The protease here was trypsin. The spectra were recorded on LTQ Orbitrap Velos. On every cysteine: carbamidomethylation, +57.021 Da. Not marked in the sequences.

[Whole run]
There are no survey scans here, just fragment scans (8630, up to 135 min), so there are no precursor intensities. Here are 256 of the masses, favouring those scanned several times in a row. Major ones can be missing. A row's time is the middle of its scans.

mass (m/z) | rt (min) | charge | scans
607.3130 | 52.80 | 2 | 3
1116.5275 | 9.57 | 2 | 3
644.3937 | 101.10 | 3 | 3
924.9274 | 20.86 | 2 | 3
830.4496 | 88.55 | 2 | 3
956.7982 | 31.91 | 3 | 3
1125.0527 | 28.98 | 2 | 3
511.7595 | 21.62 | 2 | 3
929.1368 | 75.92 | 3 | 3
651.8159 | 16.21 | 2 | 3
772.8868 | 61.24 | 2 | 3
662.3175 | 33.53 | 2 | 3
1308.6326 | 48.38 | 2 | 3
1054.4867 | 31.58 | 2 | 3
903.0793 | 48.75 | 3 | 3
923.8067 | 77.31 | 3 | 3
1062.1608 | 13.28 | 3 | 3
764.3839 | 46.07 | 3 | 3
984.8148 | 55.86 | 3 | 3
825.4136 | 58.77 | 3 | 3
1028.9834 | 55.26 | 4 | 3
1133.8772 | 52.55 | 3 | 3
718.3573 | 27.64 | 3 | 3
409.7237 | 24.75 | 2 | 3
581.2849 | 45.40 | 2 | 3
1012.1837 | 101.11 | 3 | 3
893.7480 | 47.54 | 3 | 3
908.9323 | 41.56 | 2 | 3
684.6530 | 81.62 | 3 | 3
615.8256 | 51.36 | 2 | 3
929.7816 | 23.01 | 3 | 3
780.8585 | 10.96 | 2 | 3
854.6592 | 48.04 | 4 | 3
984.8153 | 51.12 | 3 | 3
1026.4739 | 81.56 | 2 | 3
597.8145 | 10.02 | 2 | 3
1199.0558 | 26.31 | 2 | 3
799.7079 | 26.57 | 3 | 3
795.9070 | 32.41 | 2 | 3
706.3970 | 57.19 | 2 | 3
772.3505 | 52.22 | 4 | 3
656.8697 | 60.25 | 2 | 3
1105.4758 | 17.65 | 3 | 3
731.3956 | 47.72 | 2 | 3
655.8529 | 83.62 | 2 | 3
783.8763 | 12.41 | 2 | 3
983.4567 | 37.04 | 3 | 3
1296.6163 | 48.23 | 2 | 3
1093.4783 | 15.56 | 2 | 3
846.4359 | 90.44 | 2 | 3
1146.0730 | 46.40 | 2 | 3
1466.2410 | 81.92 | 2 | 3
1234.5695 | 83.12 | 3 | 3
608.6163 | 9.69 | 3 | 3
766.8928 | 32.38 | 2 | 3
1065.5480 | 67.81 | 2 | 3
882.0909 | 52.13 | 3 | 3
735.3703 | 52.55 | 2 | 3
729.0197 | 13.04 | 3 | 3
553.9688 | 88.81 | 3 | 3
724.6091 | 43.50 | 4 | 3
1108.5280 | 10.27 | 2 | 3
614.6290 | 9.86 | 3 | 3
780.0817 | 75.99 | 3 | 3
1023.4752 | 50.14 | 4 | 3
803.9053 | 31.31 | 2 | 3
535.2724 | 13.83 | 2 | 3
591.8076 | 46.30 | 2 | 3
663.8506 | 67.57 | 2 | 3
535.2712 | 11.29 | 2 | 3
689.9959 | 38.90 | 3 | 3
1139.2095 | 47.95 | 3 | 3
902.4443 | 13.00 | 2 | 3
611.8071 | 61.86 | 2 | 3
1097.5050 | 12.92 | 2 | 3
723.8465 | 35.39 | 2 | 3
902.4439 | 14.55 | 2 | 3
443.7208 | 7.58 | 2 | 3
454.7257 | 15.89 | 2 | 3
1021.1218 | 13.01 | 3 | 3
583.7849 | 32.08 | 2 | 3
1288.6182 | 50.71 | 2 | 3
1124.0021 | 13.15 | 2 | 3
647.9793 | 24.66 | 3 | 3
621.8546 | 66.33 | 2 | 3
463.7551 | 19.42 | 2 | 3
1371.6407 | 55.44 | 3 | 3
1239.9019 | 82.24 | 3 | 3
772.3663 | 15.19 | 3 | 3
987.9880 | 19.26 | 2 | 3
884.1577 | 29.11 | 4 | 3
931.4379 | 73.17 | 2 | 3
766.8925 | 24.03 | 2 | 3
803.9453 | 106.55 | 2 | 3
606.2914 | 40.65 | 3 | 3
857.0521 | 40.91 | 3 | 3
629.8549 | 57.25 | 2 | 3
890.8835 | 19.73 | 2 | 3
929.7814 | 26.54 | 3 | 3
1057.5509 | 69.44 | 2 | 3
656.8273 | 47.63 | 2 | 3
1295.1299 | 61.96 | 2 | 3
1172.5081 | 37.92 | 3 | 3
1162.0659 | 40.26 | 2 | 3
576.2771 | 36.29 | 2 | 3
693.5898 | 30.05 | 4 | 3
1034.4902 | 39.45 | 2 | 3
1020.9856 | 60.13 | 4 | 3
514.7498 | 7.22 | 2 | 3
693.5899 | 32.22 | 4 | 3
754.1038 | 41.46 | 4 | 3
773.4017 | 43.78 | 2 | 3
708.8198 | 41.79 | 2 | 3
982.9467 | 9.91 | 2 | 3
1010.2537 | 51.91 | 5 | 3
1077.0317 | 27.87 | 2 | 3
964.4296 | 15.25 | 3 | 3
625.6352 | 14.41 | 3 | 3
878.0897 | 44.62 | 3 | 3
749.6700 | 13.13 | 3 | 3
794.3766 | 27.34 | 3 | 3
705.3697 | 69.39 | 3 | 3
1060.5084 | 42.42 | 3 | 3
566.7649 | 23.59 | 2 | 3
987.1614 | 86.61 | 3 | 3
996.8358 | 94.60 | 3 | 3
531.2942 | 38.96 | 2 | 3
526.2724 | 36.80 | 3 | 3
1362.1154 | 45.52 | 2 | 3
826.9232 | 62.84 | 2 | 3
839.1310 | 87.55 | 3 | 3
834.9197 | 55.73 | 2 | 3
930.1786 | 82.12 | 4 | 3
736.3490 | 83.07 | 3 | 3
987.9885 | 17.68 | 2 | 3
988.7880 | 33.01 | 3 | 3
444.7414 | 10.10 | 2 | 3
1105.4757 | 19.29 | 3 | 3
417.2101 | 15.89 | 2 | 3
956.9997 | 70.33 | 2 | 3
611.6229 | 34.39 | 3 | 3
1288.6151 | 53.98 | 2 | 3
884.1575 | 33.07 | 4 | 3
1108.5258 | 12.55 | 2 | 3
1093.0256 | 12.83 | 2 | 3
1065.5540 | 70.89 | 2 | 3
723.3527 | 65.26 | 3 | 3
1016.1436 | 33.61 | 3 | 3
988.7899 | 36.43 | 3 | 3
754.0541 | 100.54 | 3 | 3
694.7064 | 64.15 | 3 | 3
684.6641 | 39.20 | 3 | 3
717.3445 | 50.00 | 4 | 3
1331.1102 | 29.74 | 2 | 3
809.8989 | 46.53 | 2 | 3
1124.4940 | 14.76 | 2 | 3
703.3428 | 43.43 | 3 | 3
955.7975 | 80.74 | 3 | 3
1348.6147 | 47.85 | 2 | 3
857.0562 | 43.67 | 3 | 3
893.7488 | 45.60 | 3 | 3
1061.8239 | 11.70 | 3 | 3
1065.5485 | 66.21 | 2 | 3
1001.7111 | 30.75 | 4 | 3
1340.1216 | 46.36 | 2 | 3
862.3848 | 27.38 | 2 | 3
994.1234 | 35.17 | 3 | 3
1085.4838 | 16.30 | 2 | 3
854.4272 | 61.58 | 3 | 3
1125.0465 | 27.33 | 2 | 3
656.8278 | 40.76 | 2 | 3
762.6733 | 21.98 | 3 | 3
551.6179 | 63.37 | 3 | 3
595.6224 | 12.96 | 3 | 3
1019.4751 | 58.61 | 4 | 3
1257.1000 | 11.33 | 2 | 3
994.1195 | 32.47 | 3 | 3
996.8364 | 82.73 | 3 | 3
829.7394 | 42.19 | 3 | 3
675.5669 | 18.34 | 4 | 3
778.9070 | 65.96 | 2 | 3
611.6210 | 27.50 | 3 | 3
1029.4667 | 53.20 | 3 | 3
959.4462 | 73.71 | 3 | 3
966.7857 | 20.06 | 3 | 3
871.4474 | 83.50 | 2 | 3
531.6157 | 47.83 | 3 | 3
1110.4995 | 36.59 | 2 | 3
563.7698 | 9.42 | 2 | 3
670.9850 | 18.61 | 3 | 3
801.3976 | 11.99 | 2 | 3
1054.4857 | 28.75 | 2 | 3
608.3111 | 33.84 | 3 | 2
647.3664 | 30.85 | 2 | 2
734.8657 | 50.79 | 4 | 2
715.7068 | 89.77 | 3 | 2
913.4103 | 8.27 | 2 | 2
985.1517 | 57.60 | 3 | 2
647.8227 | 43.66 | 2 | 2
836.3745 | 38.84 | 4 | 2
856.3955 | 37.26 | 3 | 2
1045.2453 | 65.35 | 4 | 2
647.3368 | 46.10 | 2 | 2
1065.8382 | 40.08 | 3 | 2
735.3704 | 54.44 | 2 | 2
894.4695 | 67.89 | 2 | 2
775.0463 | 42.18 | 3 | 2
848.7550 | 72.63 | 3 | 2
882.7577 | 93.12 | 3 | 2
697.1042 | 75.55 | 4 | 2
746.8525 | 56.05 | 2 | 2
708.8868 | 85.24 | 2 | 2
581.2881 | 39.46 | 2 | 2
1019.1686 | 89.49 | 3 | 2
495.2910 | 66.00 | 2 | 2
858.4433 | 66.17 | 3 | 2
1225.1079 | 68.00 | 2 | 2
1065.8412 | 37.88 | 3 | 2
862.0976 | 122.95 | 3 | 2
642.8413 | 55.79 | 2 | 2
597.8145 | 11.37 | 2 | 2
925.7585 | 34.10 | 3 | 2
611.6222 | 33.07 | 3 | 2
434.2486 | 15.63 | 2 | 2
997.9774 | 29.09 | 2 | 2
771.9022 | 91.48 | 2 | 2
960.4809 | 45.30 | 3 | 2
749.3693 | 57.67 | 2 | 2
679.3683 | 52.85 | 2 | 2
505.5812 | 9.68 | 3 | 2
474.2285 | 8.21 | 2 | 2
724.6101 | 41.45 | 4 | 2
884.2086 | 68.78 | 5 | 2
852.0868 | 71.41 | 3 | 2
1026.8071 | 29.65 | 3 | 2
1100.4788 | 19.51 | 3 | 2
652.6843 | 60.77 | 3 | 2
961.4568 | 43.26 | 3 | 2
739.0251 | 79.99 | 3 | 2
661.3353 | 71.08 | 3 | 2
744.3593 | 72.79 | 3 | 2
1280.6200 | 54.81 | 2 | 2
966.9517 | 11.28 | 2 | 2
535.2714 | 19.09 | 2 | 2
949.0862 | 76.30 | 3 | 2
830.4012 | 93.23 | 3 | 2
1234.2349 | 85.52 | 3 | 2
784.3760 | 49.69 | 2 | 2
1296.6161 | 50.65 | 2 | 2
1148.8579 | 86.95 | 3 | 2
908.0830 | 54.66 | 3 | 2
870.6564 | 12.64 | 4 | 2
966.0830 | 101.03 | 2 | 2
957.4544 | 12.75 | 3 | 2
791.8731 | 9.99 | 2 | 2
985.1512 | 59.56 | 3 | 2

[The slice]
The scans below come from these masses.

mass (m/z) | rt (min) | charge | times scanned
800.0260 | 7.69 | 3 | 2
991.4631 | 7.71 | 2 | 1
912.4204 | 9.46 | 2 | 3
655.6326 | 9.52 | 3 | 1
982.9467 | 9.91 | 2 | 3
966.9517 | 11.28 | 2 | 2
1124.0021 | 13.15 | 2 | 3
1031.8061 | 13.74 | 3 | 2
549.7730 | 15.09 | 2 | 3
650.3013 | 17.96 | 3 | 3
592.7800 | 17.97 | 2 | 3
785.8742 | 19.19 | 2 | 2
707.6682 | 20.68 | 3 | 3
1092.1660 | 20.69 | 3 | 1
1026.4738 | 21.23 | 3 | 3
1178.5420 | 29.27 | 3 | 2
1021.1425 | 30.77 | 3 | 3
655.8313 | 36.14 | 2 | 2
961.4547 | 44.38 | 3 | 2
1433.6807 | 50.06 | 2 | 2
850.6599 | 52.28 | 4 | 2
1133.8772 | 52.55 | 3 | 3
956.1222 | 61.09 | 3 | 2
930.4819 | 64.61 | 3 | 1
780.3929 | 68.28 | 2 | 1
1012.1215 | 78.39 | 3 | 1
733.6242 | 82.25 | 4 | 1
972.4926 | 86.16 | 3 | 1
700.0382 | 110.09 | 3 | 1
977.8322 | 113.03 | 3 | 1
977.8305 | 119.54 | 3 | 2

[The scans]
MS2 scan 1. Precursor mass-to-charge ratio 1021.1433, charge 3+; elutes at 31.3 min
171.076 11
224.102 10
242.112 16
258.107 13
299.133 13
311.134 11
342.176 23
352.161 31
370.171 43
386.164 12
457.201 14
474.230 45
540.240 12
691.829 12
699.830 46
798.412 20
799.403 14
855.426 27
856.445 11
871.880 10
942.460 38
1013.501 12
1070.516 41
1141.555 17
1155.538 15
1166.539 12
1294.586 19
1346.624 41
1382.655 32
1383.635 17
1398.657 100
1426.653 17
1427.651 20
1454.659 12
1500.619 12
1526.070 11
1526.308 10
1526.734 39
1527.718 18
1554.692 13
Matched peaks: -
Peptide matches: unknown

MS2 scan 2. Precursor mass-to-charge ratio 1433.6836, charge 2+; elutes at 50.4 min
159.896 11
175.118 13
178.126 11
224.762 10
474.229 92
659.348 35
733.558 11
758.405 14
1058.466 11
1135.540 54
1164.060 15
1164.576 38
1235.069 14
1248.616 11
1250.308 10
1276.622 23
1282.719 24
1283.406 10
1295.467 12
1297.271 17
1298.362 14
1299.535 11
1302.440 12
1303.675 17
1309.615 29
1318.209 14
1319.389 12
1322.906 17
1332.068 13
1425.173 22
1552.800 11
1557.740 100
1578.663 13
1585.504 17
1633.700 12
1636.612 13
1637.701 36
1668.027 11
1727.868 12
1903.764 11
Matched peaks:
175.118 → y1 +R
474.229 → y4 +P[+15.9949]GE
659.348 → y6 +GK
758.405 → y7 +V
1557.740 → y16
1727.868 → y18 +GL
1135.540 → y23²⁺
1164.060 → y24²⁺ +G
1276.622 → y27²⁺ +GPA
1309.615 → b14
1425.173 → precursor-NH3²⁺
Peptide matches:
1) GEQGPAGPP[+15.9949]GFQGLP[+15.9949]GPSGTTGEVGKP[+15.9949]GER - 0.35

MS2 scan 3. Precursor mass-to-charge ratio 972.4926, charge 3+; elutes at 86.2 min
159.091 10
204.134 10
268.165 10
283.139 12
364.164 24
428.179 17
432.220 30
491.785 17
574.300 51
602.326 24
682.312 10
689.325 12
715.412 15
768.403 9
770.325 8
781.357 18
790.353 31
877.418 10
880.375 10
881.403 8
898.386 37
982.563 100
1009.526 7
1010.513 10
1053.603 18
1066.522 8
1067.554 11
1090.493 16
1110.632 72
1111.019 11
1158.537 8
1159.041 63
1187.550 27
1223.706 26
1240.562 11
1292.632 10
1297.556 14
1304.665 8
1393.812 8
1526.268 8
Matched peaks:
432.220 → y4
602.326 → y6 +GL
715.412 → y7 +L
982.563 → y10 +PGI
491.785 → y10²⁺
1053.603 → y11 +A
1110.632 → y12 +G
1223.706 → y13 +L
1393.812 → y15 +GL
428.179 → b5
770.325 → b9
898.386 → b11 +GA
1240.562 → b15
1297.556 → b16 +G
880.375 → b11-H2O
268.165 → internal PGI
283.139 → internal GPQ
Peptide matches:
1) GPSGEP[+15.9949]GTAGAP[+15.9949]GTAGPQGLLGAPGILGLP[+15.9949]GSR - 0.35

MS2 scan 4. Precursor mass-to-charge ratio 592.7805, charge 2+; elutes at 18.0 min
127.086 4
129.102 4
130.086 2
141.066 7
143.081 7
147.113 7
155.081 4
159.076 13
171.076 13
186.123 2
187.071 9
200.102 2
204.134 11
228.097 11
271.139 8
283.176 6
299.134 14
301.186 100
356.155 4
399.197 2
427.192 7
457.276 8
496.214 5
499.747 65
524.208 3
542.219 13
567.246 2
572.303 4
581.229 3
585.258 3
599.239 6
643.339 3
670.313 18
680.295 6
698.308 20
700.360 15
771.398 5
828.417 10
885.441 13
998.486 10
Matched peaks:
147.113 → y1 +K
204.134 → y2 +G
301.186 → y3 +P
457.276 → y5 +GV
572.303 → y6 +D
643.339 → y7 +A
700.360 → y8 +G
771.398 → y9 +A
828.417 → y10 +G
885.441 → y11 +G
998.486 → y12 +P[+15.9949]
499.747 → y12²⁺
187.071 → b2 +GE
542.219 → b7
129.102 → y1-H2O
130.086 → y1-NH3
186.123 → y2-H2O
283.176 → y3-H2O
524.208 → b7-H2O
159.076 → a2
127.086 → internal PG-CO
143.081 → internal P[+15.9949]G-CO
155.081 → internal PG
171.076 → internal P[+15.9949]G
200.102 → internal AGA
228.097 → internal P[+15.9949]GG
299.134 → internal P[+15.9949]GGA
356.155 → internal P[+15.9949]GGAG
427.192 → internal P[+15.9949]GGAGA
Peptide matches:
1) GEP[+15.9949]GGAGADGVPGK - 0.90

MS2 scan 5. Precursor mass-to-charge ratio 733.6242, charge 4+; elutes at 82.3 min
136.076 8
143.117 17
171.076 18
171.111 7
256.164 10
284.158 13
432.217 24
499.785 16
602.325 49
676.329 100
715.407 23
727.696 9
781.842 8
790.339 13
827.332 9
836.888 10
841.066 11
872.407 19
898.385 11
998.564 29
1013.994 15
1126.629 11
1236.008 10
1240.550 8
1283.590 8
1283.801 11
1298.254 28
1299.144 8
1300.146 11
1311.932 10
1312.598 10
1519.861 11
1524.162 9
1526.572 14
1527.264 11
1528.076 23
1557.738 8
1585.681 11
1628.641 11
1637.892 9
Matched peaks:
432.217 → y4
602.325 → y6 +GL
715.407 → y7 +L
998.564 → y10 +P[+15.9949]GI
499.785 → y10²⁺
1126.629 → y12 +GA
898.385 → b11
1240.550 → b15
1519.861 → y16-H2O
284.158 → internal P[+15.9949]GI
Peptide matches:
1) GPSGEP[+15.9949]GTAGAP[+15.9949]GTAGPQGLLGAP[+15.9949]GILGLP[+15.9949]GSR - 0.25
2) GP[+15.9949]SGEPGTAGAP[+15.9949]GTAGPQGLLGAP[+15.9949]GILGLP[+15.9949]GSR - 0.10

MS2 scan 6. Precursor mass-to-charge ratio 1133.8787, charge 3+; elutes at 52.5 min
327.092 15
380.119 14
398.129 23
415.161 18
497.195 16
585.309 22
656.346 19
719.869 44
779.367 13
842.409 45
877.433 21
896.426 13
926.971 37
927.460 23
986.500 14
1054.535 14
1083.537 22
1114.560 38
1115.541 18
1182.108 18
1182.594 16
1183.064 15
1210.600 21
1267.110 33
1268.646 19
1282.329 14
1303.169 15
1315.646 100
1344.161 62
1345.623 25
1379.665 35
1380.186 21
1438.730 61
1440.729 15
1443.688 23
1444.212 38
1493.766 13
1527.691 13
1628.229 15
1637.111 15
Matched peaks:
585.309 → y6
656.346 → y7 +A
842.409 → y9 +GE
1268.646 → y14
1438.730 → y16 +P[+15.9949]G
719.869 → y16²⁺
926.971 → y20²⁺
1054.535 → y23²⁺ +PTG
1182.108 → y26²⁺ +PTG
1210.600 → y27²⁺ +G
1267.110 → y28²⁺ +P[+15.9949]
1315.646 → y29²⁺ +P
1344.161 → y30²⁺ +G
1379.665 → y31²⁺ +A
1443.688 → y33²⁺ +GA
415.161 → b5
327.092 → b4-NH3
398.129 → b5-NH3
497.195 → b6-NH3
Peptide matches:
1) GNDGAVGAAGPP[+15.9949]GPTGPTGPP[+15.9949]GFP[+15.9949]GAVGAKGEAGPQGAR - 0.35

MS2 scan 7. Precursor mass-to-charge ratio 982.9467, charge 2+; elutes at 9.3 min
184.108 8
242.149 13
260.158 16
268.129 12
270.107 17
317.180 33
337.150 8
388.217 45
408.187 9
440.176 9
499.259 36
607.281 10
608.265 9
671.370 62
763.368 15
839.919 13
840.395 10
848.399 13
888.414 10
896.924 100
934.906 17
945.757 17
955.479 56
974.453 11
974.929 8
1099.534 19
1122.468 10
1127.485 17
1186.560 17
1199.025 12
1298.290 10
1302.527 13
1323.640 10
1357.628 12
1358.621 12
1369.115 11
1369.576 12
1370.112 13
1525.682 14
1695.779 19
Matched peaks:
260.158 → y2 +P[+15.9949]K
317.180 → y3 +G
388.217 → y4 +A
671.370 → y7 +P[+15.9949]GI
955.479 → y10 +P[+15.9949]GN
1099.534 → y12 +GS
1186.560 → y13 +S
1357.628 → y15 +GN
763.368 → y17²⁺ +PA
1695.779 → y19 +P[+15.9949]G
848.399 → y19²⁺
896.924 → y20²⁺ +P
270.107 → b3 +DGP
440.176 → b5 +P[+15.9949]G
608.265 → b7 +PA
242.149 → y2-H2O
888.414 → y20-NH3²⁺
268.129 → internal GPP[+15.9949]
1358.621 → y15 iso1
Peptide matches:
1) DGPP[+15.9949]GPAGNSGSP[+15.9949]GNP[+15.9949]GIAGP[+15.9949]K - 0.75

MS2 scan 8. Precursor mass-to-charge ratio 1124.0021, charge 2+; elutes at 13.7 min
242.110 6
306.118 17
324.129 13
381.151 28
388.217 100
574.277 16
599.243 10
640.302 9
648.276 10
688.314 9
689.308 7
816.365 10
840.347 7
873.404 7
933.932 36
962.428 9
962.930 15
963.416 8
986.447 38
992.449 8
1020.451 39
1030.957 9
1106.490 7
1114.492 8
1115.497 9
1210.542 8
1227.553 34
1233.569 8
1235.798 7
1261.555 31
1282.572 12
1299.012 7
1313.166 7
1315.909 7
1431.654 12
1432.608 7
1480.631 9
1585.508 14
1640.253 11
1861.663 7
Matched peaks:
388.217 → y4
574.277 → y6 +GE
688.314 → y7 +N
873.404 → y9 +GQ
986.447 → y10 +P[+15.9949]
1114.492 → y12 +GA
1227.553 → y13 +P[+15.9949]
933.932 → y20²⁺
962.428 → y21²⁺ +G
1030.957 → y22²⁺ +H
324.129 → b3 +GEH
381.151 → b4 +G
648.276 → b7 +PP[+15.9949]G
816.365 → b9 +PA
1020.451 → b11 +GF
1261.555 → b14 +P[+15.9949]GA
1210.542 → y13-NH3
306.118 → b3-H2O
992.449 → a11
1115.497 → precursor-NH3²⁺
242.110 → internal P[+15.9949]GA
599.243 → internal P[+15.9949]GQNGE
962.930 → y21²⁺ iso1
Peptide matches:
1) GEHGPP[+15.9949]GPAGFP[+15.9949]GAP[+15.9949]GQNGEP[+15.9949]GAK - 0.70

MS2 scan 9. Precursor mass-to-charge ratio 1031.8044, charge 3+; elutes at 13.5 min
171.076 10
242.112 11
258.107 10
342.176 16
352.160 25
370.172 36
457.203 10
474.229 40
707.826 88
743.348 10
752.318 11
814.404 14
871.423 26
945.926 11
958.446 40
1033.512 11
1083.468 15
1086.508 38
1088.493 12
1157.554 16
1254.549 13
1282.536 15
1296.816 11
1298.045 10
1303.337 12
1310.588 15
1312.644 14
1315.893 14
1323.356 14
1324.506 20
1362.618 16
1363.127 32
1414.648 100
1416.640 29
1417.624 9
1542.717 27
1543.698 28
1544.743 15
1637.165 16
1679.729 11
Matched peaks: -
Peptide matches: not identified

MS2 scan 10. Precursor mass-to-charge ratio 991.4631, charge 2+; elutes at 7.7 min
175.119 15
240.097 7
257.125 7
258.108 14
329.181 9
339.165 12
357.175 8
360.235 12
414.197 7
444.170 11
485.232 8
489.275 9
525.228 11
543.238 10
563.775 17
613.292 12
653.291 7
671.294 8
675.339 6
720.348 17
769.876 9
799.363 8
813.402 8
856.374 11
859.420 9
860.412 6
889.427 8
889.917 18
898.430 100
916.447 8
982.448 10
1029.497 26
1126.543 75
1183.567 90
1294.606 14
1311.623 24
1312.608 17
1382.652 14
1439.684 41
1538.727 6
Matched peaks:
175.119 → y1 +R
360.235 → y3 +GK
489.275 → y4 +E
675.339 → y6 +GE
859.420 → y8 +PS
916.447 → y9 +G
1029.497 → y10 +P[+15.9949]
1126.543 → y11 +P
563.775 → y11²⁺
1183.567 → y12 +G
1311.623 → y13 +Q
1382.652 → y14 +A
1439.684 → y15 +G
720.348 → y15²⁺
769.876 → y16²⁺ +V
813.402 → y17²⁺ +S
898.430 → y19²⁺ +P[+15.9949]G
444.170 → b5
543.238 → b6 +V
671.294 → b8 +GA
799.363 → b9 +Q
856.374 → b10 +G
1294.606 → y13-NH3
889.427 → y19-H2O²⁺
889.917 → y19-NH3²⁺
525.228 → b6-H2O
653.291 → b8-H2O
982.448 → precursor-H2O²⁺
240.097 → internal P[+15.9949]GS-H2O
257.125 → internal GAQ
258.108 → internal P[+15.9949]GS
357.175 → internal P[+15.9949]GSV
414.197 → internal P[+15.9949]GSVG
485.232 → internal P[+15.9949]GSVGA
Peptide matches:
1) GEP[+15.9949]GSVGAQGPP[+15.9949]GPSGEEGKR - 0.70

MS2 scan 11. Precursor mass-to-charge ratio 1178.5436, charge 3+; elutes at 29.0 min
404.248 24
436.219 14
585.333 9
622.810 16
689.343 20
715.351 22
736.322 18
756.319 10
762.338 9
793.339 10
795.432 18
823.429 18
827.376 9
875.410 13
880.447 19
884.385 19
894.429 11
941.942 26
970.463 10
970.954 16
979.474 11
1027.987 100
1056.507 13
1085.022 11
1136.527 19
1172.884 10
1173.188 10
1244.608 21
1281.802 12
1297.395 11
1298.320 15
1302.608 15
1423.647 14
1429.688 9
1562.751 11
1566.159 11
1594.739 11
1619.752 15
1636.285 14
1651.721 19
Matched peaks:
404.248 → y4
689.343 → y7 +P[+15.9949]GD
875.410 → y9 +GE
1244.608 → y13
622.810 → y13²⁺
1429.688 → y15 +GQ
715.351 → y15²⁺
941.942 → y20²⁺
970.463 → y21²⁺ +G
756.319 → b8
827.376 → b9 +A
884.385 → b10 +G
762.338 → b17²⁺
1594.739 → b18 +A
1651.721 → b19 +G
1172.884 → precursor-NH3³⁺
436.219 → internal PP[+15.9949]GPA
Peptide matches:
1) GAP[+15.9949]GDRGEAGPP[+15.9949]GPAGFAGPP[+15.9949]GADGQP[+15.9949]GAKGEP[+15.9949]GDTGVK - 0.35

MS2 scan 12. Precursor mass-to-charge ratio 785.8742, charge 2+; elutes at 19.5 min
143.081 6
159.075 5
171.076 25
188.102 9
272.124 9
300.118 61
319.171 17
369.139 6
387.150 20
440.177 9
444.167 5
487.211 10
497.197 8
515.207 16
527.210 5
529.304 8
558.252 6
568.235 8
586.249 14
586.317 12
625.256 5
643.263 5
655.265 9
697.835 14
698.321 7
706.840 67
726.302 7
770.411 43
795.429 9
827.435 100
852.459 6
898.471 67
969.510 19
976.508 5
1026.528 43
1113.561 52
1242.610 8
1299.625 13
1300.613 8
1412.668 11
Matched peaks:
319.171 → y3 +GSR
529.304 → y5 +PI
770.411 → y8 +PSG
827.435 → y9 +G
898.471 → y10 +A
969.510 → y11 +A
1026.528 → y12 +G
1113.561 → y13 +S
1242.610 → y14 +E
1299.625 → y15 +G
1412.668 → y16 +P[+15.9949]
706.840 → y16²⁺
159.075 → b2 +GT
272.124 → b3 +P[+15.9949]
697.835 → y16-H2O²⁺
698.321 → y16-NH3²⁺
440.177 → b5-H2O
527.210 → b6-H2O
655.265 → b8-H2O
726.302 → b9-H2O
143.081 → internal AA
171.076 → internal P[+15.9949]G
300.118 → internal P[+15.9949]GE
387.150 → internal P[+15.9949]GES
515.207 → internal P[+15.9949]GESGA
Peptide matches:
1) GTP[+15.9949]GESGAAGPSGPIGSR - 0.90

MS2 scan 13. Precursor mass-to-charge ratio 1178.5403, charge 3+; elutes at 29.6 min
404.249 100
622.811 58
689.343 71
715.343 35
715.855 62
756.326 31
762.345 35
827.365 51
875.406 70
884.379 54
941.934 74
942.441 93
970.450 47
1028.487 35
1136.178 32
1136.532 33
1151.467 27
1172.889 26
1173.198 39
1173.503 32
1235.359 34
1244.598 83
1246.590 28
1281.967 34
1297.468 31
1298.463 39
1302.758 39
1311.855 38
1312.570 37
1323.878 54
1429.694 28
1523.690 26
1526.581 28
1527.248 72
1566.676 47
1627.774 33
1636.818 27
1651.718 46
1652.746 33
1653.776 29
Matched peaks:
404.249 → y4
689.343 → y7 +P[+15.9949]GD
875.406 → y9 +GE
1244.598 → y13
622.811 → y13²⁺
1429.694 → y15 +GQ
715.343 → y15²⁺
941.934 → y20²⁺
970.450 → y21²⁺ +G
756.326 → b8
827.365 → b9 +A
884.379 → b10 +G
1523.690 → b17
762.345 → b17²⁺
1651.718 → b19 +AG
1172.889 → precursor-NH3³⁺
942.441 → y20²⁺ iso1
Peptide matches:
1) GAP[+15.9949]GDRGEAGPP[+15.9949]GPAGFAGPP[+15.9949]GADGQP[+15.9949]GAKGEP[+15.9949]GDTGVK - 0.30

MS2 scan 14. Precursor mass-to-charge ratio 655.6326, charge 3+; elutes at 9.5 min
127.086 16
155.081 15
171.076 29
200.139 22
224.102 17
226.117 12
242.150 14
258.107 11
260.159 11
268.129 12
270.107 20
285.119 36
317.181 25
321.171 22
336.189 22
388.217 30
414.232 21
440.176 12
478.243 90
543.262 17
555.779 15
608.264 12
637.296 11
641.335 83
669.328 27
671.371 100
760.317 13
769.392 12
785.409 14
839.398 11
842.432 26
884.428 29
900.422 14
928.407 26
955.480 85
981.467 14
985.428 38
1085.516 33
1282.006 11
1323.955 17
Matched peaks:
260.159 → y2 +P[+15.9949]K
317.181 → y3 +G
388.217 → y4 +A
671.371 → y7 +P[+15.9949]GI
336.189 → y7²⁺
785.409 → y8 +N
842.432 → y9 +G
955.480 → y10 +P[+15.9949]
478.243 → y10²⁺
270.107 → b3 +DGP
440.176 → b5 +P[+15.9949]G
608.264 → b7 +PA
242.150 → y2-H2O
839.398 → y19-H2O²⁺
127.086 → internal GP-CO
155.081 → internal GP
171.076 → internal P[+15.9949]G
226.117 → internal GPA
258.107 → internal GSP[+15.9949]
268.129 → internal GPP[+15.9949]
285.119 → internal P[+15.9949]GN
Peptide matches:
1) DGPP[+15.9949]GPAGNSGSP[+15.9949]GNP[+15.9949]GIAGP[+15.9949]K - 0.40

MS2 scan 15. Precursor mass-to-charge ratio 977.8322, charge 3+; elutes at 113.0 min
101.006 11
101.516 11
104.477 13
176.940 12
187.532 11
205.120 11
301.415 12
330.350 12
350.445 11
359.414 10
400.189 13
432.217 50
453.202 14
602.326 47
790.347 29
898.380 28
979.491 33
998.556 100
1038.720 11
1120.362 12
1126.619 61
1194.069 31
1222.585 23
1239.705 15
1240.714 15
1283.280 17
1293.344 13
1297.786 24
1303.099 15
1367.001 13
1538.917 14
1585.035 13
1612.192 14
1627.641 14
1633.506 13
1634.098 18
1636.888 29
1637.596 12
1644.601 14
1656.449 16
Matched peaks:
432.217 → y4
602.326 → y6 +GL
998.556 → y10
1126.619 → y12 +GA
1239.705 → y13 +L
898.380 → b11
1240.714 → y13 iso1
Peptide matches:
1) GPSGEP[+15.9949]GTAGAP[+15.9949]GTAGPQGLLGAP[+15.9949]GILGLP[+15.9949]GSR - 0.35

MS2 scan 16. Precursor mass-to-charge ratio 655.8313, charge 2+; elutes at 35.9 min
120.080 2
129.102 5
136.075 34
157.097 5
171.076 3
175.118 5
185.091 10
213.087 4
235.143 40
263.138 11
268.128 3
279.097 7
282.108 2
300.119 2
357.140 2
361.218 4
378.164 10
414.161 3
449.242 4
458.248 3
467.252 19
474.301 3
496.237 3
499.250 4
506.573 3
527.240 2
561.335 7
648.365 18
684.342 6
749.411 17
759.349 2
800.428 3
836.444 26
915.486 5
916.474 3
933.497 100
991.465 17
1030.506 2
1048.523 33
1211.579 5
Matched peaks:
175.118 → y1 +R
361.218 → y3 +SV
474.301 → y4 +L
561.335 → y5 +S
648.365 → y6 +S
749.411 → y7 +T
836.444 → y8 +S
933.497 → y9 +P
467.252 → y9²⁺
1048.523 → y10 +D
1211.579 → y11 +Y
263.138 → b2 +VY
378.164 → b3 +D
915.486 → y9-H2O
916.474 → y9-NH3
458.248 → y9-H2O²⁺
1030.506 → y10-H2O
235.143 → a2
157.097 → internal PS-CO
185.091 → internal PS
213.087 → internal DP
279.097 → internal YD
282.108 → internal DPS-H2O
300.119 → internal DPS
136.075 → Imm-Y
Peptide matches:
1) VYDPSTSSLSVR - 0.99

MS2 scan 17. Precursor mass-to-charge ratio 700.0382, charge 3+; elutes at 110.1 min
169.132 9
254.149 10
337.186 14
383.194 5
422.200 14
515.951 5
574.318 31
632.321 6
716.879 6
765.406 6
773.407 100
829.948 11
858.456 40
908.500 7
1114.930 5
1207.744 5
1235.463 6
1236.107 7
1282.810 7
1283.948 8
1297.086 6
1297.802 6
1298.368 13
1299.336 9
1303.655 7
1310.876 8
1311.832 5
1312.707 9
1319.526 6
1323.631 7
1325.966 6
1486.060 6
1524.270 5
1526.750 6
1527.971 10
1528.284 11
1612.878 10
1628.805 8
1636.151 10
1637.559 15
Matched peaks:
574.318 → y12²⁺
716.879 → y15²⁺ +GID
773.407 → y16²⁺ +P[+15.9949]
829.948 → y17²⁺ +L
858.456 → y18²⁺ +G
383.194 → b4
422.200 → b5-H2O
254.149 → internal GPV
Peptide matches:
1) EGPVGLP[+15.9949]GIDGRP[+15.9949]GPIGPAGPR - 0.30

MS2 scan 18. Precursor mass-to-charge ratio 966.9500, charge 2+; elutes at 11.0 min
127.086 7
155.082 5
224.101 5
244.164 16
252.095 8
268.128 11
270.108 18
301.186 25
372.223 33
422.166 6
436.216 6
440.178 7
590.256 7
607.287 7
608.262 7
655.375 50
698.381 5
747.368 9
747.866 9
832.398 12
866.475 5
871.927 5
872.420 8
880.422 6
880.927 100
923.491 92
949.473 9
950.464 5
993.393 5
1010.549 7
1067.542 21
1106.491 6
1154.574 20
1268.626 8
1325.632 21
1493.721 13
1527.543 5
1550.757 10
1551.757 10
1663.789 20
Matched peaks:
244.164 → y2 +PK
301.186 → y3 +G
372.223 → y4 +A
655.375 → y7 +P[+15.9949]GI
923.491 → y10 +PGN
1067.542 → y12 +GS
1154.574 → y13 +S
1268.626 → y14 +N
1325.632 → y15 +G
1493.721 → y17 +PA
747.368 → y17²⁺
1550.757 → y18 +G
1663.789 → y19 +P[+15.9949]
832.398 → y19²⁺
880.927 → y20²⁺ +P
270.108 → b3 +DGP
440.178 → b5 +P[+15.9949]G
608.262 → b7 +PA
871.927 → y20-H2O²⁺
872.420 → y20-NH3²⁺
252.095 → b3-H2O
422.166 → b5-H2O
590.256 → b7-H2O
993.393 → b12-NH3
127.086 → internal GP-CO
155.082 → internal GP
268.128 → internal GPP[+15.9949]
436.216 → internal PP[+15.9949]GPA
747.866 → y17²⁺ iso1
1551.757 → y18 iso1
Peptide matches:
1) DGPP[+15.9949]GPAGNSGSPGNP[+15.9949]GIAGPK - 0.75

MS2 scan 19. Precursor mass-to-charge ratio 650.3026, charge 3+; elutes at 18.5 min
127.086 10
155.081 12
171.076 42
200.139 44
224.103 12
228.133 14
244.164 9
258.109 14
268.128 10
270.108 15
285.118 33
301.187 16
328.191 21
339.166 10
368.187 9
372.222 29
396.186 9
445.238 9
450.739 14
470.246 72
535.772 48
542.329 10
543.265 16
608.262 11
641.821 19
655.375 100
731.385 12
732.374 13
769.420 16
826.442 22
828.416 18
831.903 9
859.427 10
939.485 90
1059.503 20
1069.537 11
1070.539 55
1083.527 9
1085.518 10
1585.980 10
Matched peaks:
244.164 → y2 +PK
301.187 → y3 +G
372.222 → y4 +A
542.329 → y6 +GI
655.375 → y7 +P[+15.9949]
328.191 → y7²⁺
769.420 → y8 +N
826.442 → y9 +G
939.485 → y10 +P[+15.9949]
470.246 → y10²⁺
1083.527 → y12 +GS
270.108 → b3 +DGP
608.262 → b7
127.086 → internal GP-CO
155.081 → internal GP
171.076 → internal P[+15.9949]G
258.109 → internal GSP[+15.9949]
268.128 → internal GPP[+15.9949]
285.118 → internal P[+15.9949]GN
339.166 → internal P[+15.9949]GPA
396.186 → internal P[+15.9949]GPAG
Peptide matches:
1) DGPP[+15.9949]GPAGNSGSP[+15.9949]GNP[+15.9949]GIAGPK - 0.65

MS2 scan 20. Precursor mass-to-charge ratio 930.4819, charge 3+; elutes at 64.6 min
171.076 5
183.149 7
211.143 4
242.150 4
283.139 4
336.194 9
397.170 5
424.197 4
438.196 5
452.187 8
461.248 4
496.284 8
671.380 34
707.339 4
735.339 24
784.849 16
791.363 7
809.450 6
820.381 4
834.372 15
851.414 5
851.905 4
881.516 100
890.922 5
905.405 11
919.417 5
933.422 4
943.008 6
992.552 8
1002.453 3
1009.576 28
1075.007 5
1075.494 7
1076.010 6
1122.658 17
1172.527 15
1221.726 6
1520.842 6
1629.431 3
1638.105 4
Matched peaks:
461.248 → y4
671.380 → y6 +PI
336.194 → y6²⁺
881.516 → y8 +PL
1009.576 → y9 +Q
1122.658 → y10 +I
1221.726 → y11 +V
1520.842 → y14 +P[+15.9949]GE
809.450 → y15²⁺ +P
943.008 → y18²⁺ +PP[+15.9949]G
452.187 → b5
735.339 → b8 +P[+15.9949]GL
905.405 → b10 +P[+15.9949]G
1002.453 → b11 +P
1172.527 → b13 +P[+15.9949]G
784.849 → b17²⁺
890.922 → b19²⁺ +VI
992.552 → y9-NH3
496.284 → y9-H2O²⁺
707.339 → a8
171.076 → internal P[+15.9949]G
183.149 → internal PL-CO
211.143 → internal PL
242.150 → internal IQ
397.170 → internal PP[+15.9949]GE
438.196 → internal P[+15.9949]GPP[+15.9949]G
Peptide matches:
1) GEAGHP[+15.9949]GLP[+15.9949]GPP[+15.9949]GPP[+15.9949]GEVIQPLPIQASR - 0.35

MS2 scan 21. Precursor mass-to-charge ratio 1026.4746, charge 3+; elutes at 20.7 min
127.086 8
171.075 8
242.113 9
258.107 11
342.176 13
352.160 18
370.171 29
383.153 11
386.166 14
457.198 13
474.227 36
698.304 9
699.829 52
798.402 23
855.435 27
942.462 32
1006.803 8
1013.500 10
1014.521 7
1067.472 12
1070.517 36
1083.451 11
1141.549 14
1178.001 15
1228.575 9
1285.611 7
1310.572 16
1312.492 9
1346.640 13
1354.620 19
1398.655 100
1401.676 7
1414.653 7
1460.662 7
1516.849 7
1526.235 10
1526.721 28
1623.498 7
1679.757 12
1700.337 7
Matched peaks:
474.227 → y4
798.402 → y8
855.435 → y9 +G
942.462 → y10 +S
1013.500 → y11 +A
1070.517 → y12 +G
1141.549 → y13 +A
1228.575 → y14 +S
1285.611 → y15 +G
1398.655 → y16 +P[+15.9949]
699.829 → y16²⁺
1526.721 → y18 +GA
1354.620 → y31²⁺
242.113 → b3 +GPS
370.171 → b5 +GA
1067.472 → b12
1679.757 → b20
457.198 → y4-NH3
342.176 → y7-H2O²⁺
352.160 → b5-H2O
127.086 → a2
171.075 → internal P[+15.9949]G
258.107 → internal GEA
386.166 → internal P[+15.9949]GSAG
Peptide matches:
1) GPSGAP[+15.9949]GP[+15.9949]DGNKGEAGAVGAP[+15.9949]GSAGASGPGGLP[+15.9949]GER - 0.25
2) GP[+15.9949]SGAP[+15.9949]GPDGNKGEAGAVGAP[+15.9949]GSAGASGPGGLP[+15.9949]GER - 0.10

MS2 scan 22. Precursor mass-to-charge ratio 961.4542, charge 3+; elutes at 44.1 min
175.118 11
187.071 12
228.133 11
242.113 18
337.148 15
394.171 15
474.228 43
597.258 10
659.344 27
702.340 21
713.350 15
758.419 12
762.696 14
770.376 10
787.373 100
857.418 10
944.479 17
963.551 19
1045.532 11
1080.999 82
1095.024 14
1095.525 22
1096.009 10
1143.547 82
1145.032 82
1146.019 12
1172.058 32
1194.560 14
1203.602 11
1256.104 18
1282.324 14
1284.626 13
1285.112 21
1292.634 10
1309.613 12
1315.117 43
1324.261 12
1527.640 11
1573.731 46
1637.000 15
Matched peaks:
175.118 → y1 +R
474.228 → y4 +P[+15.9949]GE
659.344 → y6 +GK
758.419 → y7 +V
944.479 → y9 +GE
1045.532 → y10 +T
1203.602 → y12 +GT
702.340 → y14²⁺ +P[+15.9949]S
1573.731 → y16 +P[+15.9949]G
787.373 → y16²⁺
1095.024 → y22²⁺
1143.547 → y23²⁺ +P
1172.058 → y24²⁺ +G
1256.104 → y26²⁺ +PA
1284.626 → y27²⁺ +G
187.071 → b2 +GE
597.258 → b7
1309.613 → b14
1095.525 → y22²⁺ iso1
Peptide matches:
1) GEQGPAGPP[+15.9949]GFQGLP[+15.9949]GP[+15.9949]SGTTGEVGKP[+15.9949]GER - 0.65

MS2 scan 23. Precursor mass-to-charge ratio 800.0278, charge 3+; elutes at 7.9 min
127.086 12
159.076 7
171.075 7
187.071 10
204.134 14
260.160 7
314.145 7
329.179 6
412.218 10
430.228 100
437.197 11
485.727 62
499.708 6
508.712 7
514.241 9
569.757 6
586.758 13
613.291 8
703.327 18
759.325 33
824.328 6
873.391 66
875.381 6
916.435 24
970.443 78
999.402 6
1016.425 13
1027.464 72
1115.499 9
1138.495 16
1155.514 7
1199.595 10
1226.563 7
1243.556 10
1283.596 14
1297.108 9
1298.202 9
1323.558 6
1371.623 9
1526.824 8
Matched peaks:
204.134 → y2 +GK
703.327 → y7
873.391 → y9 +P[+15.9949]G
437.197 → y9²⁺
970.443 → y10 +P
485.727 → y10²⁺
1027.464 → y11 +G
514.241 → y11²⁺
1155.514 → y12 +Q
1226.563 → y13 +A
1283.596 → y14 +G
187.071 → b2 +GE
759.325 → b8
1016.425 → b11 +P[+15.9949]GS
508.712 → b11²⁺
1115.499 → b12 +V
586.758 → b13²⁺ +G
1243.556 → b14 +A
1371.623 → b15 +Q
1138.495 → y12-NH3
569.757 → y12-NH3²⁺
999.402 → b11-NH3
499.708 → b11-H2O²⁺
159.076 → a2
171.075 → internal P[+15.9949]G
314.145 → internal GAQG
Peptide matches:
1) GESGNKGEP[+15.9949]GSVGAQGPP[+15.9949]GPSGEEGK - 0.40

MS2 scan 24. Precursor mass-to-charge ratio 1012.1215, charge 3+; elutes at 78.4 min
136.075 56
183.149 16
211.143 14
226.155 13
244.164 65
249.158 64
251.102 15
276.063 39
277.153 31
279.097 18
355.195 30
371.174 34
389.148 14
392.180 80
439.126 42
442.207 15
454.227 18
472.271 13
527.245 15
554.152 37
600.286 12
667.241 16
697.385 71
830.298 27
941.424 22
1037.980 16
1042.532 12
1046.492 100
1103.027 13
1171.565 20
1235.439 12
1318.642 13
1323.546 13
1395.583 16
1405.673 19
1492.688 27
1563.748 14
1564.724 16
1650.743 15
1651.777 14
Matched peaks:
244.164 → y2 +PK
472.271 → y4 +VE
697.385 → y6 +PQ
1042.532 → y9 +CGK
1171.565 → y10 +E
1318.642 → y11 +F
1405.673 → y12 +S
1563.748 → y14 +AS
941.424 → y17²⁺ +CAS
1046.492 → y19²⁺ +PL
1103.027 → y20²⁺ +I
277.153 → b2 +LY
392.180 → b3 +D
830.298 → b6 +YCD
226.155 → y2-H2O
355.195 → y3-H2O
1037.980 → y19-NH3²⁺
249.158 → a2
183.149 → internal IP-CO
211.143 → internal IP
251.102 → internal YD-CO
276.063 → internal CD
279.097 → internal YD
371.174 → internal PLC
389.148 → internal CDI
439.126 → internal DYC
442.207 → internal PLCA
454.227 → internal PQVE
554.152 → internal DYCD
136.075 → Imm-Y
Peptide matches:
1) LYDYCDIPLCASASSFECGKPQVEPK - 0.99

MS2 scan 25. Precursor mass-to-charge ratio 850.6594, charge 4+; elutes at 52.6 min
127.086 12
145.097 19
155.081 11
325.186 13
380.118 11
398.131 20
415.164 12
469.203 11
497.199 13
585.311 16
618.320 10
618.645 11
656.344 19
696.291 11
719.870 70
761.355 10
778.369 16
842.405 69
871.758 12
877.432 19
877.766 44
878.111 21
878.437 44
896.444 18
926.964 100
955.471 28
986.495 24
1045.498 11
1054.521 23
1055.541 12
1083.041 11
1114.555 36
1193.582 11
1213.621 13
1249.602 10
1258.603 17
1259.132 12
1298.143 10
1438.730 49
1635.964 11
Matched peaks: -
Peptide matches: no peptide assigned

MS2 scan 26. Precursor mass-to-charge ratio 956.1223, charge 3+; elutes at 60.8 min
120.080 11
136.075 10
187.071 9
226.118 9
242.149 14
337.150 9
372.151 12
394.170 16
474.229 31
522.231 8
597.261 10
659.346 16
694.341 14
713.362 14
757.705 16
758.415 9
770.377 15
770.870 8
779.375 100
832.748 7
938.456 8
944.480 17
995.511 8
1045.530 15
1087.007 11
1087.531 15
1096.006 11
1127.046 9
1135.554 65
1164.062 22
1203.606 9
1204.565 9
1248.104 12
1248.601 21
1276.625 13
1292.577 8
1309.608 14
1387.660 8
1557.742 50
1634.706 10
Matched peaks:
474.229 → y4
659.346 → y6 +GK
758.415 → y7 +V
944.480 → y9 +GE
1045.530 → y10 +T
1203.606 → y12 +GT
1387.660 → y14 +PS
694.341 → y14²⁺
1557.742 → y16 +P[+15.9949]G
779.375 → y16²⁺
1135.554 → y23²⁺
1164.062 → y24²⁺ +G
1248.104 → y26²⁺ +PA
1276.625 → y27²⁺ +G
187.071 → b2 +GE
372.151 → b4 +QG
597.261 → b7 +PAG
1309.608 → b14
770.377 → y16-H2O²⁺
770.870 → y16-NH3²⁺
1127.046 → y23-NH3²⁺
522.231 → b6-H2O
1292.577 → b14-NH3
226.118 → internal GPA
242.149 → internal KP[+15.9949]
120.080 → Imm-F
1248.601 → y26²⁺ iso1
Peptide matches:
1) GEQGPAGPP[+15.9949]GFQGLP[+15.9949]GPSGTTGEVGKP[+15.9949]GER - 0.35

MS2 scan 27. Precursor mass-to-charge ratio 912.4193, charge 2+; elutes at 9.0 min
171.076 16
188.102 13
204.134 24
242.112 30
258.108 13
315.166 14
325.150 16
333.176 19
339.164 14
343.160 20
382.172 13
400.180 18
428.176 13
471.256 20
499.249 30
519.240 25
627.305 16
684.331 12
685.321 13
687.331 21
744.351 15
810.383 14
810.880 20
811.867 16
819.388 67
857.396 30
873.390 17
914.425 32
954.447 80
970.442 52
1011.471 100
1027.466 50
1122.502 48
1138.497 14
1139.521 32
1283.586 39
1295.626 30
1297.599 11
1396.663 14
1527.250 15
Matched peaks: -
Peptide matches: no confident match

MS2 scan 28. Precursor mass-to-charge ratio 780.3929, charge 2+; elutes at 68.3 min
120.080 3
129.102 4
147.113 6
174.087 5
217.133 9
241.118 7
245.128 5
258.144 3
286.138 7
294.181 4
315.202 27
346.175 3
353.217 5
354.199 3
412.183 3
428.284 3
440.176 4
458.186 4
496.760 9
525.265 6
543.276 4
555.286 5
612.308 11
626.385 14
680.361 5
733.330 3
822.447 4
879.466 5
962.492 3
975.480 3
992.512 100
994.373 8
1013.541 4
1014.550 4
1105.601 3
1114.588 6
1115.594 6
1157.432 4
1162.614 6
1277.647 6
Matched peaks:
147.113 → y1 +K
315.202 → y3 +PA
428.284 → y4 +L
626.385 → y6 +PT
1013.541 → y9 +CNL
1114.588 → y10 +T
129.102 → y1-H2O
174.087 → a2
346.175 → internal PFT
733.330 → internal PFTCNL
120.080 → Imm-F
1014.550 → y9 iso1
1115.594 → y10 iso1
Peptide matches:
1) NSPFTCNLPTLPAK - 0.90

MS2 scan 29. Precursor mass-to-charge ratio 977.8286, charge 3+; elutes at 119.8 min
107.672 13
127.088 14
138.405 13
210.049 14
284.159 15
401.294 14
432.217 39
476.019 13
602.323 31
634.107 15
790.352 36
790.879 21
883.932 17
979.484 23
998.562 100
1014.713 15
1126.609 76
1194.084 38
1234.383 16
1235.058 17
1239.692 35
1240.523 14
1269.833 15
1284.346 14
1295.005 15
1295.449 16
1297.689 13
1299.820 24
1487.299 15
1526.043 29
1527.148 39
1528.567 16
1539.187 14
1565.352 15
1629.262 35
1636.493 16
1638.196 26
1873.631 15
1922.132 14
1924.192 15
Matched peaks:
432.217 → y4
602.323 → y6 +GL
998.562 → y10
1126.609 → y12 +GA
1239.692 → y13 +L
1240.523 → b15
127.088 → a2
284.159 → internal P[+15.9949]GI
Peptide matches:
1) GPSGEP[+15.9949]GTAGAP[+15.9949]GTAGPQGLLGAP[+15.9949]GILGLP[+15.9949]GSR - 0.30

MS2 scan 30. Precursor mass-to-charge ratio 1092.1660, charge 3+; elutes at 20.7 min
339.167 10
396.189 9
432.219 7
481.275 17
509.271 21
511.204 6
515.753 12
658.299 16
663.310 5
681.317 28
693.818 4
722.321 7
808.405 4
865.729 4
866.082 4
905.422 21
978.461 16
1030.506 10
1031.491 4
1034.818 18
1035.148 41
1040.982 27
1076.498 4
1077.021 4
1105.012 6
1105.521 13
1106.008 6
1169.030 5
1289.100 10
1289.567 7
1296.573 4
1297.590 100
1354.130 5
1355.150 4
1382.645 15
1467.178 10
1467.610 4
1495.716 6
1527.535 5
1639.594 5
Matched peaks:
432.219 → y4
1030.506 → y10
515.753 → y10²⁺
658.299 → y13²⁺ +P[+15.9949]GD
693.818 → y14²⁺ +A
905.422 → y19²⁺
1040.982 → y22²⁺ +P[+15.9949]GT
1076.498 → y23²⁺ +A
1105.012 → y24²⁺ +G
1169.030 → y25²⁺ +Q
1297.590 → y28²⁺ +P[+15.9949]GS
1354.130 → y29²⁺ +L
1382.645 → y30²⁺ +G
1034.818 → y34³⁺
681.317 → b8
663.310 → b8-H2O
1289.567 → b15-H2O
339.167 → internal P[+15.9949]GPA
396.189 → internal P[+15.9949]GPAG
509.271 → internal P[+15.9949]GPAGL
1035.148 → y34³⁺ iso1
1105.521 → y24²⁺ iso1
Peptide matches:
1) GDP[+15.9949]GPAGLP[+15.9949]GSQGAP[+15.9949]GTP[+15.9949]GPVGAP[+15.9949]GDAGQRGEP[+15.9949]GSR - 0.30

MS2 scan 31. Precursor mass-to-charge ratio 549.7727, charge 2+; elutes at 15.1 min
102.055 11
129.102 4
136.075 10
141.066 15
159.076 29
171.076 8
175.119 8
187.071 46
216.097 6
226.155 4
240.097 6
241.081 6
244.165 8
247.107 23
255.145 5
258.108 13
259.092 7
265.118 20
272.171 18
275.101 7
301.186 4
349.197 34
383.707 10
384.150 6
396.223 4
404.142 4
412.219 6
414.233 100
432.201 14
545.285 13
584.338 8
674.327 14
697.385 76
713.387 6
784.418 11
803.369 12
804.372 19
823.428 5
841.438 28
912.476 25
Matched peaks:
244.165 → y2 +PK
301.186 → y3 +G
414.233 → y4 +P[+15.9949]
584.338 → y6 +GI
697.385 → y7 +P[+15.9949]
349.197 → y7²⁺
784.418 → y8 +S
841.438 → y9 +G
912.476 → y10 +A
187.071 → b2 +GE
258.108 → b3 +A
129.102 → y1-H2O
226.155 → y2-H2O
396.223 → y4-H2O
383.707 → y8-H2O²⁺
823.428 → y9-H2O
412.219 → y9-H2O²⁺
240.097 → b3-H2O
384.150 → b5-H2O
159.076 → a2
171.076 → internal P[+15.9949]G
216.097 → internal AGS
102.055 → Imm-E
Peptide matches:
1) GEAGSP[+15.9949]GIP[+15.9949]GPK - 0.90

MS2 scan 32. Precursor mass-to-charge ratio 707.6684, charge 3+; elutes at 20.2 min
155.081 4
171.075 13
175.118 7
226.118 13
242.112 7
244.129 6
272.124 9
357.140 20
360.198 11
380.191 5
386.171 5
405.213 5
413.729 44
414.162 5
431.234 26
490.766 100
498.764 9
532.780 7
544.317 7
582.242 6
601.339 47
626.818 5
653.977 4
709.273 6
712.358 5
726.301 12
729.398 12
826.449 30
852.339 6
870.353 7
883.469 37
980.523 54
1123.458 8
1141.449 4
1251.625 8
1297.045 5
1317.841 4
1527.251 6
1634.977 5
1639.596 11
Matched peaks:
175.118 → y1 +R
360.198 → y3 +GQ
431.234 → y4 +A
544.317 → y5 +I
601.339 → y6 +G
729.398 → y7 +Q
826.449 → y8 +P
413.729 → y8²⁺
883.469 → y9 +G
980.523 → y10 +P
490.766 → y10²⁺
870.353 → b11
405.213 → y8-NH3²⁺
532.780 → y11-NH3²⁺
852.339 → b11-H2O
1123.458 → b14-H2O
155.081 → internal PG
171.075 → internal P[+15.9949]G
226.118 → internal PQ
242.112 → internal P[+15.9949]GA
272.124 → internal P[+15.9949]GT
357.140 → internal P[+15.9949]GAD
380.191 → internal PGPQ
414.162 → internal P[+15.9949]GADG
Peptide matches:
1) GSP[+15.9949]GADGP[+15.9949]AGAP[+15.9949]GTPGPQGIAGQR - 0.25

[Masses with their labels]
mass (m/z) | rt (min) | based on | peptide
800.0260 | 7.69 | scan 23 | GESGNKGEP[+15.9949]GSVGAQGPP[+15.9949]GPSGEEGK (only a guess)
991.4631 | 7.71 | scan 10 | GEP[+15.9949]GSVGAQGPP[+15.9949]GPSGEEGKR (uncertain)
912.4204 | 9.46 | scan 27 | unknown
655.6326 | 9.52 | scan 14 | DGPP[+15.9949]GPAGNSGSP[+15.9949]GNP[+15.9949]GIAGP[+15.9949]K (only a guess)
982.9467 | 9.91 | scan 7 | DGPP[+15.9949]GPAGNSGSP[+15.9949]GNP[+15.9949]GIAGP[+15.9949]K (uncertain)
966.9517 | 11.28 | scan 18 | DGPP[+15.9949]GPAGNSGSPGNP[+15.9949]GIAGPK (uncertain)
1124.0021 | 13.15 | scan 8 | GEHGPP[+15.9949]GPAGFP[+15.9949]GAP[+15.9949]GQNGEP[+15.9949]GAK (uncertain)
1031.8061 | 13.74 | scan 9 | unknown
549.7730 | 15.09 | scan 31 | GEAGSP[+15.9949]GIP[+15.9949]GPK
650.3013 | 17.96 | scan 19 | DGPP[+15.9949]GPAGNSGSP[+15.9949]GNP[+15.9949]GIAGPK (uncertain)
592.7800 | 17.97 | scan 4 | GEP[+15.9949]GGAGADGVPGK
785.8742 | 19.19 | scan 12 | GTP[+15.9949]GESGAAGPSGPIGSR
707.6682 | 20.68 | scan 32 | GSP[+15.9949]GADGP[+15.9949]AGAP[+15.9949]GTPGPQGIAGQR (only a guess)
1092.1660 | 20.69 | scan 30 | GDP[+15.9949]GPAGLP[+15.9949]GSQGAP[+15.9949]GTP[+15.9949]GPVGAP[+15.9949]GDAGQRGEP[+15.9949]GSR (only a guess)
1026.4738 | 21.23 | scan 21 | GPSGAP[+15.9949]GP[+15.9949]DGNKGEAGAVGAP[+15.9949]GSAGASGPGGLP[+15.9949]GER (only a guess)
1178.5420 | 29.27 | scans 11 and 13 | GAP[+15.9949]GDRGEAGPP[+15.9949]GPAGFAGPP[+15.9949]GADGQP[+15.9949]GAKGEP[+15.9949]GDTGVK (only a guess)
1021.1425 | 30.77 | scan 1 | unknown
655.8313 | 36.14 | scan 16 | VYDPSTSSLSVR
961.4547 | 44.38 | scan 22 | GEQGPAGPP[+15.9949]GFQGLP[+15.9949]GP[+15.9949]SGTTGEVGKP[+15.9949]GER (uncertain)
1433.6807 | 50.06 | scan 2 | GEQGPAGPP[+15.9949]GFQGLP[+15.9949]GPSGTTGEVGKP[+15.9949]GER (only a guess)
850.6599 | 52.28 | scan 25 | unknown
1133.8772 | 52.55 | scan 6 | GNDGAVGAAGPP[+15.9949]GPTGPTGPP[+15.9949]GFP[+15.9949]GAVGAKGEAGPQGAR (only a guess)
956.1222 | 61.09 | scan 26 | GEQGPAGPP[+15.9949]GFQGLP[+15.9949]GPSGTTGEVGKP[+15.9949]GER (only a guess)
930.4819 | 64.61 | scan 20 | GEAGHP[+15.9949]GLP[+15.9949]GPP[+15.9949]GPP[+15.9949]GEVIQPLPIQASR (only a guess)
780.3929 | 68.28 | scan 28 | NSPFTCNLPTLPAK
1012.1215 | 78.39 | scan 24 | LYDYCDIPLCASASSFECGKPQVEPK
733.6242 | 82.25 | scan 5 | GPSGEP[+15.9949]GTAGAP[+15.9949]GTAGPQGLLGAP[+15.9949]GILGLP[+15.9949]GSR (only a guess)
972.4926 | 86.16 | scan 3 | GPSGEP[+15.9949]GTAGAP[+15.9949]GTAGPQGLLGAPGILGLP[+15.9949]GSR (only a guess)
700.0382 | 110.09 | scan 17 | EGPVGLP[+15.9949]GIDGRP[+15.9949]GPIGPAGPR (only a guess)
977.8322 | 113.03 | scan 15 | GPSGEP[+15.9949]GTAGAP[+15.9949]GTAGPQGLLGAP[+15.9949]GILGLP[+15.9949]GSR (only a guess)
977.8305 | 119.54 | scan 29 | GPSGEP[+15.9949]GTAGAP[+15.9949]GTAGPQGLLGAP[+15.9949]GILGLP[+15.9949]GSR (only a guess)